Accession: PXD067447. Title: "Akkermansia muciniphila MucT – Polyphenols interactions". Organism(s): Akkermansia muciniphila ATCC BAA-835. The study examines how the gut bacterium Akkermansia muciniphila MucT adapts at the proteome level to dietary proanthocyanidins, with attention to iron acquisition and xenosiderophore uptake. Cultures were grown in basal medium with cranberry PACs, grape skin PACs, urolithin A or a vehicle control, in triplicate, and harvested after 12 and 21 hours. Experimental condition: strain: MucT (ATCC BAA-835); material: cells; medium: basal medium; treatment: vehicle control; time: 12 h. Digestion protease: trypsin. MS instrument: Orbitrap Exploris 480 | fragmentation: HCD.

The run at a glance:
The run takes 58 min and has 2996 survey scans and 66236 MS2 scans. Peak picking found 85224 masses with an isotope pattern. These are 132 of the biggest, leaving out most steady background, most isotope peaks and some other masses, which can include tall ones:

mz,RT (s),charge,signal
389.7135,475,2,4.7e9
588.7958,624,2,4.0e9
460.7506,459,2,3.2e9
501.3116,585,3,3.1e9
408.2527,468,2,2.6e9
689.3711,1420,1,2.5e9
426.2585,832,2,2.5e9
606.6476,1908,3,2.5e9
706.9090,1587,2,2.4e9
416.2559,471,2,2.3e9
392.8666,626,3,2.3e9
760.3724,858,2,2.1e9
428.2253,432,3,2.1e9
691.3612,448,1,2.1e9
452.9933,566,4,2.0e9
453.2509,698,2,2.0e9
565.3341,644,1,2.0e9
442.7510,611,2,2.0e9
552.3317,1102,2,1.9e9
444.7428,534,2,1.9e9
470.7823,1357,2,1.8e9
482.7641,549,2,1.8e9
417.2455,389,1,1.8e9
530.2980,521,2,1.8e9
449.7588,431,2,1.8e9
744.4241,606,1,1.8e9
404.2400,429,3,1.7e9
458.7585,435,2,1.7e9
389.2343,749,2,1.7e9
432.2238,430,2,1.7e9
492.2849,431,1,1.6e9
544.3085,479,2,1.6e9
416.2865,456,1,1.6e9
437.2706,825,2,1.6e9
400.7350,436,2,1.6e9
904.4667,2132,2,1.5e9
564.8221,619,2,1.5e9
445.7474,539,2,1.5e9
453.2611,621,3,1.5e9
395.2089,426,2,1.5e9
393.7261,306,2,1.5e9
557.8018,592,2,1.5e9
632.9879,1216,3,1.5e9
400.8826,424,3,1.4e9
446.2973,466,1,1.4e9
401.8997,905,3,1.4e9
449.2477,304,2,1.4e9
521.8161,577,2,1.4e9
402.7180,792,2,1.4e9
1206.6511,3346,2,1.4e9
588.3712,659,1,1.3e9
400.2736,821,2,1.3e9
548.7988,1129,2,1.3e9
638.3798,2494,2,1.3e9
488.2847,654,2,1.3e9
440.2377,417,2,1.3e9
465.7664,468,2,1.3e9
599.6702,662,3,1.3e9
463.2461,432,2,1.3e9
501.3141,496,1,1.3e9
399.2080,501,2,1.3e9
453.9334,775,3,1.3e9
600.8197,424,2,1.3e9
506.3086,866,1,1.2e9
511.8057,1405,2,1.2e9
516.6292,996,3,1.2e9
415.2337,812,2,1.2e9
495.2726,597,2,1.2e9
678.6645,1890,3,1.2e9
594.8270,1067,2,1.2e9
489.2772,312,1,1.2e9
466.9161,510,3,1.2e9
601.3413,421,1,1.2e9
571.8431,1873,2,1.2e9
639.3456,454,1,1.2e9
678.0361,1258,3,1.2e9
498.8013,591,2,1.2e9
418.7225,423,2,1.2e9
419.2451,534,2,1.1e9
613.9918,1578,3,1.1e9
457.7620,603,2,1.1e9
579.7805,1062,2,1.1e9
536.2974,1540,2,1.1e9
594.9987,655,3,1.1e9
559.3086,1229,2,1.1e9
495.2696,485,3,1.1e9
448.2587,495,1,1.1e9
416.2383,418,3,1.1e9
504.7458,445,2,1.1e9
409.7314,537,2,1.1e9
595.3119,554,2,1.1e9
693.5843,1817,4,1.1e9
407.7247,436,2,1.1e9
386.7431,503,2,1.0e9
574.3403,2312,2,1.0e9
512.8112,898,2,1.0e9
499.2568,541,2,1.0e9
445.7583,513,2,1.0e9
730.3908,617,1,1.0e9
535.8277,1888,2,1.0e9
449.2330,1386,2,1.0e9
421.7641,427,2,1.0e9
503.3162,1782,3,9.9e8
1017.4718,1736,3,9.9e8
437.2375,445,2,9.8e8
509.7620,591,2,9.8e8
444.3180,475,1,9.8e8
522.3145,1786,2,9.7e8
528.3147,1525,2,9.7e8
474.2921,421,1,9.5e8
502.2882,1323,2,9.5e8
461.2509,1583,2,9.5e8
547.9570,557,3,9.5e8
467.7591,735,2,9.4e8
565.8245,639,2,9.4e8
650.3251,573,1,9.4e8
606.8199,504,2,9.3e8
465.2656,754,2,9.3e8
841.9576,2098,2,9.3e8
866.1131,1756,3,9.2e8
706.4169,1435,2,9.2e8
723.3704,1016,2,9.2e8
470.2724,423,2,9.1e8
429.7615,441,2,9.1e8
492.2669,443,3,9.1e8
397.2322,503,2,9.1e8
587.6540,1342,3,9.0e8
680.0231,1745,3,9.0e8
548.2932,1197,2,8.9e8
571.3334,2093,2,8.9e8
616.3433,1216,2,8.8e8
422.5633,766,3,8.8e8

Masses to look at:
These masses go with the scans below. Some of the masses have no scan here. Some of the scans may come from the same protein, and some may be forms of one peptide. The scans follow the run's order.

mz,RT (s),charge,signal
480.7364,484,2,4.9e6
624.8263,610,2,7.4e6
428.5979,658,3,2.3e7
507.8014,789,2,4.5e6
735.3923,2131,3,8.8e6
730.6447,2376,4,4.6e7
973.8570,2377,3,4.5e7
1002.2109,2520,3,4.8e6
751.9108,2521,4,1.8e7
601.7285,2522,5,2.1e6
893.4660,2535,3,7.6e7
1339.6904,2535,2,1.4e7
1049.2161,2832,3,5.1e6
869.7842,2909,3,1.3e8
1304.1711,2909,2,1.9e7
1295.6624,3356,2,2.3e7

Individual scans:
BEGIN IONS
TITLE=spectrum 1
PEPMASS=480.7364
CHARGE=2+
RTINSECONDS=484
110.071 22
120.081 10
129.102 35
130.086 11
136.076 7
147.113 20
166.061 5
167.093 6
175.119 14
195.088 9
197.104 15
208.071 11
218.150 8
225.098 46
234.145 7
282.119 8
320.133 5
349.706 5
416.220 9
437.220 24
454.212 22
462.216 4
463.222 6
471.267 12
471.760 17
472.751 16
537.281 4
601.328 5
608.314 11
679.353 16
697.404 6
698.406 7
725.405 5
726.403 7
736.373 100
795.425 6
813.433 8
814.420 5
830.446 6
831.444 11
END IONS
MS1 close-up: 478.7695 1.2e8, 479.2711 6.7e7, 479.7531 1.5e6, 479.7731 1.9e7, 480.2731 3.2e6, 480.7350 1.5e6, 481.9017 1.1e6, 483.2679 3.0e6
Potential peptides:
  SHGAATNFR, almost certain, 99%
Peak identities: y7 at 736.373, b2 at 225.098, y8++ at 437.220, Imm-H at 110.071, y6 at 679.353, a2 at 197.104, y1 at 175.119, y5 at 608.314, Imm-F at 120.081, int. HG at 195.088, b3 at 282.119, int. HG-CO at 167.093, y4 at 537.281

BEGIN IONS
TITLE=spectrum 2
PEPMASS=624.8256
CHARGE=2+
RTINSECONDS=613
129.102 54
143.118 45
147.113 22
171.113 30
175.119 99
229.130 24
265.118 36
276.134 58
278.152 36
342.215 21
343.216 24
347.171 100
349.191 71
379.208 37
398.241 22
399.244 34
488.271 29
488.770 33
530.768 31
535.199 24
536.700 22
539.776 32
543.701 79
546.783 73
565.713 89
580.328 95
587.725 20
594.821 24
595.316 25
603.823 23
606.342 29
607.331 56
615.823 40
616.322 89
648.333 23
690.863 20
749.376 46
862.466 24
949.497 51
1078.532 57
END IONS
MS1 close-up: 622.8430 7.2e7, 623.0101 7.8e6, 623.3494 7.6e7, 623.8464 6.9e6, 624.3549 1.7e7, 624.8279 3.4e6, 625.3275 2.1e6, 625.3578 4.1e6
Potential peptides:
  AVESLTDEKTR, almost certain, 99%
Peak identities: y1 at 175.119, prec-NH3++ at 616.322, y9 at 1078.532, y8 at 949.497, y6 at 749.376, a2 at 143.118, prec-H2O++ at 615.823, y9++ at 539.776, y9-H2O++ at 530.768, b2 at 171.113, y7 at 862.466, y5 at 648.333

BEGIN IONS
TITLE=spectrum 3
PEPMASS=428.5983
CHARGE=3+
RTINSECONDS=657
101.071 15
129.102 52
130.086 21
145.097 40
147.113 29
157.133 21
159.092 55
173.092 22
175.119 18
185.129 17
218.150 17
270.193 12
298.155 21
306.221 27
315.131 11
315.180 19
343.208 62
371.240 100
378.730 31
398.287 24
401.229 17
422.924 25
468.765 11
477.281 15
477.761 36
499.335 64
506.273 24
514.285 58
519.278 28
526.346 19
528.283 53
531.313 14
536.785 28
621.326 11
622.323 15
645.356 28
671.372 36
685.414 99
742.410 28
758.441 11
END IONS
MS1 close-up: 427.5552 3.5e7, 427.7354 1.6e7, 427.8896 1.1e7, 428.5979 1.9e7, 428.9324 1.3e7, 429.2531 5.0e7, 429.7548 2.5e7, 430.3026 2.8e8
Potential peptides:
  RIKQINEALAK, almost certain, 99%
Peak identities: y5-NH3 at 514.285, y1-H2O at 129.102, y1 at 147.113, y6 at 645.356, prec-NH3+++ at 422.924, b3 at 398.287, y1-NH3 at 130.086, b4 at 526.346, y2 at 218.150, b8++ at 477.281, Imm-Q at 101.071, y5 at 531.313, b2 at 270.193, b8-NH3++ at 468.765, int. NEA at 315.131, y7 at 758.441

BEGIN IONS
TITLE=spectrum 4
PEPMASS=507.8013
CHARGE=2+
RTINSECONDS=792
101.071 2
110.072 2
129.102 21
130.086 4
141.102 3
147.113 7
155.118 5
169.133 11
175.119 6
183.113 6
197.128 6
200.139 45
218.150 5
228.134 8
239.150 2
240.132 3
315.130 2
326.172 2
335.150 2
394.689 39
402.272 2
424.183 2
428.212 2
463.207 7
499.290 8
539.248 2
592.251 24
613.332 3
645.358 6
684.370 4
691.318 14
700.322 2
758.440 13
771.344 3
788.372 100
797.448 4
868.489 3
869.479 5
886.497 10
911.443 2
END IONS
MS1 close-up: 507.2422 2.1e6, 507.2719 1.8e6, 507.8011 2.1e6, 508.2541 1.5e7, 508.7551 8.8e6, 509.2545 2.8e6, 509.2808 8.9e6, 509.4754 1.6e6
Against scan 3, the neutral mass is about 269.19 Da lighter. The peaks in common include that scan's y1, y2, y6 and y7.
Potential peptides:
  KQINEALAK, almost certain, 99%
Peak identities: y2-H2O at 200.139, y1-H2O at 129.102, y7 at 758.440, y8 at 886.497, prec-NH3++ at 499.290, y1 at 147.113, y6 at 645.358, y8-NH3 at 869.479, y2 at 218.150, b6 at 684.370, b7 at 797.448, y1-NH3 at 130.086, b5 at 613.332, b2-NH3 at 240.132, b8 at 868.489, int. INEA at 428.212, y4 at 402.272, b2-H2O at 239.150, int. NEA at 315.130, Imm-Q at 101.071

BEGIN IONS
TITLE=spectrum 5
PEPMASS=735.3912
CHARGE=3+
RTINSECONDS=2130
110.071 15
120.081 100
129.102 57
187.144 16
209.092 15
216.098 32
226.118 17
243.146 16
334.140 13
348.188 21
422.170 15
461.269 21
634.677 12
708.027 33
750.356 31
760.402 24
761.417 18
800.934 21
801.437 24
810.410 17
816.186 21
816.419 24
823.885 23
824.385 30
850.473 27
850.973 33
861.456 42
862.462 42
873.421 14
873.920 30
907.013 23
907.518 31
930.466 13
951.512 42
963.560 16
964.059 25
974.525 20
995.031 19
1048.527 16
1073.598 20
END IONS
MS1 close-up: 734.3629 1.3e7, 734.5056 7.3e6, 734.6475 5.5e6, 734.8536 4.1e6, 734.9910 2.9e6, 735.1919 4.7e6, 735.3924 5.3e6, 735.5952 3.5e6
Potential peptides:
  NTSPSVLEKAVESLTDEKTR, about even, 60%
Peak identities: y7 at 862.462, y17++ at 951.512, y15-NH3++ at 850.973, b2 at 216.098, y15-H2O++ at 850.473, y14-NH3++ at 801.437, y14-H2O++ at 800.934, y18++ at 995.031, b8-H2O at 810.410, y17+++ at 634.677

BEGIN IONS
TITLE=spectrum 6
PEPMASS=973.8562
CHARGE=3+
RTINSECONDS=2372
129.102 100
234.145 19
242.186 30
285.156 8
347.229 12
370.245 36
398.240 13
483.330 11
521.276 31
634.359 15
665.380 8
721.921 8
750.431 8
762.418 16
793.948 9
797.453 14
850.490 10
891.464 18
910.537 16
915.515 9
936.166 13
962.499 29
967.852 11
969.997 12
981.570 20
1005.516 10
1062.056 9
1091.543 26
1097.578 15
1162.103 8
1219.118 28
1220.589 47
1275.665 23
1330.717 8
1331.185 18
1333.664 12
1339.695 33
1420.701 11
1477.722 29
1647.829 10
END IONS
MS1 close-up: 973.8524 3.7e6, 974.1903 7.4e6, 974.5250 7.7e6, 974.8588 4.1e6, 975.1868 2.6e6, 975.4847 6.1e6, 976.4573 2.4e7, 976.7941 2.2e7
Potential peptides:
  IKQINEALAKYGIGSIEEAEQLC(pam)LSK, highly likely, 90%
Peak identities: y1-H2O at 129.102, y10 at 1220.589, b3 at 370.245, y24++ at 1339.695, y4 at 521.276, b2 at 242.186, y13 at 1477.722, y8 at 962.499, y22++ at 1219.118, y9 at 1091.543, y23++ at 1275.665, b9 at 981.570, y2 at 234.145, y24-NH3++ at 1331.185, y7 at 891.464, b8 at 910.537, y6 at 762.418, y5 at 634.359, y20++ at 1097.578, b7 at 797.453, y25+++ at 936.166, y17++ at 969.997, y3 at 347.229, y11 at 1333.664, b4 at 483.330, y12 at 1420.701, prec-H2O+++ at 967.852, y15 at 1647.829, y18++ at 1005.516, b16++ at 850.490, b15++ at 793.948, y19++ at 1062.056, b13++ at 721.921, b14++ at 750.431, b12++ at 665.380, y21++ at 1162.103

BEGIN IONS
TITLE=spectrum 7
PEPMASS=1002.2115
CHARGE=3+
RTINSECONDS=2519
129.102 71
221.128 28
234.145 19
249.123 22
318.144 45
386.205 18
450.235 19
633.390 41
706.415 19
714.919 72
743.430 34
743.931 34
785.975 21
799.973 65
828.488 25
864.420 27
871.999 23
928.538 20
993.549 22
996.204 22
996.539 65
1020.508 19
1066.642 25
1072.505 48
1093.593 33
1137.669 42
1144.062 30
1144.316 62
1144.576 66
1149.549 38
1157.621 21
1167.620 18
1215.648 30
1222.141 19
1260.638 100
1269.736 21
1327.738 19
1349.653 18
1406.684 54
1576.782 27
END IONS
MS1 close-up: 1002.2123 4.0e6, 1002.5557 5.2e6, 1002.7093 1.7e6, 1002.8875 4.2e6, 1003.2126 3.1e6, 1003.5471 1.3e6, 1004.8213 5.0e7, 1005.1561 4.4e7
Potential peptides:
  RIKQINEALAKYGIGSIEEAEQLCLSK, almost certain, 99%
Peak identities: b12++ at 714.919, y1-H2O at 129.102, prec-NH3+++ at 996.539, b14++ at 799.973, y13 at 1406.684, b10 at 1137.669, b11++ at 633.390, y10 at 1149.549, b13++ iso1 at 743.931, b13++ at 743.430, y15 at 1576.782, b9 at 1066.642, b15++ at 828.488, b16++ at 871.999, prec-H2O+++ at 996.204, b21++ at 1157.621, b17++ at 928.538, y2 at 234.145, y9 at 1020.508, y4 at 450.235, b12-NH3++ at 706.415, y12 at 1349.653

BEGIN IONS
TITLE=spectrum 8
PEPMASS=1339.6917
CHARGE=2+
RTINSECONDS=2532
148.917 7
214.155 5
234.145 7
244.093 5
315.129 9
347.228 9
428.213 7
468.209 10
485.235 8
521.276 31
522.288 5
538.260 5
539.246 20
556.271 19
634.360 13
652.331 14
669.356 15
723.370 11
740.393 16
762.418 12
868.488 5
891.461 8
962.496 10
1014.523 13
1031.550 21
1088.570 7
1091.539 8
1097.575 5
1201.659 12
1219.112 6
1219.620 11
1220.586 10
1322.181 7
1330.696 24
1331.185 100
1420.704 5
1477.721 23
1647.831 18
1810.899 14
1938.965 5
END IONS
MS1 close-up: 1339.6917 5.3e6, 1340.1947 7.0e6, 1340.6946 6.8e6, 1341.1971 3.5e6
Relative to scan 6, the neutral mass is about 241.18 Da lighter. The peaks in common include scan 6's y8, y9, y10, y12, y13, y15, y20++ and y22++. Shifted by that mass: that scan's b7 to 556.271 (b5 here), b8 to 669.356 (b6 here), b9 to 740.393 (b7 here).
Potential peptides:
  QINEALAKYGIGSIEEAEQLC(pam)LSK, highly likely, 90%
Peak identities: prec-NH3++ at 1331.185, y4 at 521.276, y13 at 1477.721, b9 at 1031.550, b5-NH3 at 539.246, b5 at 556.271, y15 at 1647.831, b7 at 740.393, b6 at 669.356, b6-NH3 at 652.331, y16 at 1810.899, y5 at 634.360, b9-NH3 at 1014.523, y6 at 762.418, b11 at 1201.659, b7-NH3 at 723.370, y22++ iso1 at 1219.620, y8 at 962.496, b4-NH3 at 468.209, y10 at 1220.586, int. NEA at 315.129, y3 at 347.228, b4 at 485.235, y7 at 891.461, y9 at 1091.539, int. INEA at 428.213, b10 at 1088.570, y2 at 234.145, y22++ at 1219.112, b8 at 868.488, y12 at 1420.704, int. NE at 244.093, y20++ at 1097.575, b5-H2O at 538.260, a2 at 214.155

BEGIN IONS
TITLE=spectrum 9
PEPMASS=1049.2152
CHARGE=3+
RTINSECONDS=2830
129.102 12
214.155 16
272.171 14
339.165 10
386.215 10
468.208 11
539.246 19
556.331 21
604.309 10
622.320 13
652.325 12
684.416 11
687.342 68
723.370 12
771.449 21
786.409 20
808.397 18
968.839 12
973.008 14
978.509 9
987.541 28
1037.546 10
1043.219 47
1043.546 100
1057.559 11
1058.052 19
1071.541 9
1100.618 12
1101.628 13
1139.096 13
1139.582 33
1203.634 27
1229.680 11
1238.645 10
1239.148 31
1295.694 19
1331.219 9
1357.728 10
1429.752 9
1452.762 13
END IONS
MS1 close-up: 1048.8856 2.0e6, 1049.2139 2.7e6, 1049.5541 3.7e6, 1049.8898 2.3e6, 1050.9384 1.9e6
Relative to scan 8, the neutral mass is about 467.25 Da heavier. Shifted by that mass, divided by the ion's charge: scan 8's y6 to 1229.680 (y11 here), y8 to 1429.752 (y13 here), y20++ to 1331.219 (y25++ here), y22++ to 1452.762 (y27++ here).
Potential peptides:
  QINEALAKYGIGSIEEAEQ(deam)LCLSKGINPR, highly likely, 95%
Peak identities: prec-NH3+++ at 1043.546, prec-H2O+++ at 1043.219, y21++ at 1139.582, y23++ at 1239.148, y9 at 987.541, y22++ at 1203.634, y5 at 556.331, y7 at 771.449, y24++ at 1295.694, y20++ at 1058.052, b5-NH3 at 539.246, a2 at 214.155, y18++ at 973.008, y2 at 272.171, y27++ at 1452.762, y10 iso1 at 1101.628, y27+++ at 968.839, b6-NH3 at 652.325, b7-NH3 at 723.370, y10 at 1100.618, b4-NH3 at 468.208, y11 at 1229.680, y6 at 684.416, y3 at 386.215, b3-NH3 at 339.165, y25++ at 1331.219, y13 at 1429.752, b10-NH3 at 1071.541

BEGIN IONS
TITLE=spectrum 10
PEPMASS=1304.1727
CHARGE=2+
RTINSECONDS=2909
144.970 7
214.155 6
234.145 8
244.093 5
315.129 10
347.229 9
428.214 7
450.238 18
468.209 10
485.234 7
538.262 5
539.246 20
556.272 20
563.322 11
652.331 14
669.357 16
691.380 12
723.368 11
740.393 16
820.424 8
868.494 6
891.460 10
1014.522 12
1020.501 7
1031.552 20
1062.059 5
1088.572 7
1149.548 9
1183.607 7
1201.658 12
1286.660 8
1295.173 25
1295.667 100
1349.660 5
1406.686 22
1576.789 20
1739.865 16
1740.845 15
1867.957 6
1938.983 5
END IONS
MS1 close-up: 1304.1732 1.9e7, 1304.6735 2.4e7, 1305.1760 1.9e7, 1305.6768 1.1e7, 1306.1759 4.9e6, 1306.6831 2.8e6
Relative to scan 8, the neutral mass is about 71.04 Da lighter. The peaks in common include scan 8's b6, b7, b8, b9, b10, b11, y2 and y3. Shifted by that mass: scan 8's y4 to 450.238, y5 to 563.322, y6 to 691.380, y7 to 820.424, y8 to 891.460.
Potential peptides:
  QINEALAKYGIGSIEEAEQLCLSK, almost certain, 99%
Peak identities: prec-NH3++ at 1295.667, prec-H2O++ at 1295.173, y13 at 1406.686, b5-NH3 at 539.246, b9 at 1031.552, b5 at 556.272, y15 at 1576.789, y4 at 450.238, b7 at 740.393, y16 at 1739.865, b6 at 669.357, b6-NH3 at 652.331, b9-NH3 at 1014.522, y6 at 691.380, b11 at 1201.658, y5 at 563.322, b7-NH3 at 723.368, y8 at 891.460, int. NEA at 315.129, b4-NH3 at 468.209, y3 at 347.229, y10 at 1149.548, y2 at 234.145, y7 at 820.424, y22++ at 1183.607, y9 at 1020.501, int. INEA at 428.214, b4 at 485.234, b10 at 1088.572, y17 at 1867.957, a2 at 214.155, b8 at 868.494, int. NE at 244.093, y18 at 1938.983, b5-H2O at 538.262, y12 at 1349.660, y20++ at 1062.059

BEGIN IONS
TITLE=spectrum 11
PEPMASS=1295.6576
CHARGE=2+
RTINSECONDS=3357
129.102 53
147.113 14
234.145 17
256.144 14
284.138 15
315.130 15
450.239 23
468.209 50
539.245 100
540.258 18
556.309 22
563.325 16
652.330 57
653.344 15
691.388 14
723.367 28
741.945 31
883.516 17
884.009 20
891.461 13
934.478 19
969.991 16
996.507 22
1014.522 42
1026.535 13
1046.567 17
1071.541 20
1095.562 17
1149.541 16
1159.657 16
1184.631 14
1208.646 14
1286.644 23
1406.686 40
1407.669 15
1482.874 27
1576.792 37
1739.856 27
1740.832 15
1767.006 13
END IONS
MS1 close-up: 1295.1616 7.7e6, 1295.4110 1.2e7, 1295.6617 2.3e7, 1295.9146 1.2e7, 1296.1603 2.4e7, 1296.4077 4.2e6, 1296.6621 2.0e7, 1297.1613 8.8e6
Against scan 10, the neutral mass is about 17.03 Da lighter. Shared peaks include scan 10's y4, y5, y6, y8, y10, y13, y15 and y16. Moved by the same mass: scan 10's b4 to 468.209, b5 to 539.245, b6 to 652.330, b7 to 723.367, b9 to 1014.522.
Potential peptides:
  (pyro)-QINEALAKYGIGSIEEAEQLCLSK, almost certain, 99%
Peak identities: b5 at 539.245, b6 at 652.330, y1-H2O at 129.102, b4 at 468.209, b9 at 1014.522, y13 at 1406.686, y15 at 1576.792, b7 at 723.367, y16 at 1739.856, y4 at 450.239, prec-H2O++ at 1286.644, b9-H2O at 996.507, b10 at 1071.541, y17++ at 934.478, y2 at 234.145, y18++ at 969.991, y5 at 563.325, y10 at 1149.541, int. NEA at 315.130, b11 at 1184.631, y6 at 691.388, y1 at 147.113, y19++ at 1026.535, y8 at 891.461

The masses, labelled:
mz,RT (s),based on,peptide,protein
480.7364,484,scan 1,SHGAATNFR,Glycosyl transferase group 1 (B2UPJ7)
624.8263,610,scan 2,AVESLTDEKTR,Glycosyl transferase group 1 (B2UPJ7)
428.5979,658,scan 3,RIKQINEALAK,GGGtGRT protein (B2UNK1)
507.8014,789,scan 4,KQINEALAK,GGGtGRT protein (B2UNK1)
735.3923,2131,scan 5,NTSPSVLEKAVESLTDEKTR (uncertain),"Glycosyl transferase group 1 (B2UPJ7), if the peptide is right"
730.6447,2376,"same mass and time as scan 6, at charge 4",IKQINEALAKYGIGSIEEAEQLC(pam)LSK,GGGtGRT protein (B2UNK1)
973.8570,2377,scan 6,IKQINEALAKYGIGSIEEAEQLC(pam)LSK,GGGtGRT protein (B2UNK1)
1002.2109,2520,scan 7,RIKQINEALAKYGIGSIEEAEQLCLSK,GGGtGRT protein (B2UNK1)
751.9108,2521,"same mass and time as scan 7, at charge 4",RIKQINEALAKYGIGSIEEAEQLCLSK,GGGtGRT protein (B2UNK1)
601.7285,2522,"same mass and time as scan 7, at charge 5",RIKQINEALAKYGIGSIEEAEQLCLSK,GGGtGRT protein (B2UNK1)
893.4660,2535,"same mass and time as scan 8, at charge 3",QINEALAKYGIGSIEEAEQLC(pam)LSK,GGGtGRT protein (B2UNK1)
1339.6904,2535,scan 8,QINEALAKYGIGSIEEAEQLC(pam)LSK,GGGtGRT protein (B2UNK1)
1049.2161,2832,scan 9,QINEALAKYGIGSIEEAEQ(deam)LCLSKGINPR,GGGtGRT protein (B2UNK1)
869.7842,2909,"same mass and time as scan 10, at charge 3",QINEALAKYGIGSIEEAEQLCLSK,GGGtGRT protein (B2UNK1)
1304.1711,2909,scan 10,QINEALAKYGIGSIEEAEQLCLSK,GGGtGRT protein (B2UNK1)
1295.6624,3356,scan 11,(pyro)-QINEALAKYGIGSIEEAEQLCLSK,GGGtGRT protein (B2UNK1)

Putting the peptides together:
- Scans 1 and 2: 2 peptides of Glycosyl transferase group 1 (Amuc_0637, B2UPJ7). These scans cover residues 97-105 and 324-334 of its 386 residues. Scan 5 may belong here too.
- Scans 3, 4, 6, 7, 8, 9, 10 and 11: 6 peptides of GGGtGRT protein (Amuc_1903, B2UNK1). These scans cover residues 10-41 of its 335 residues.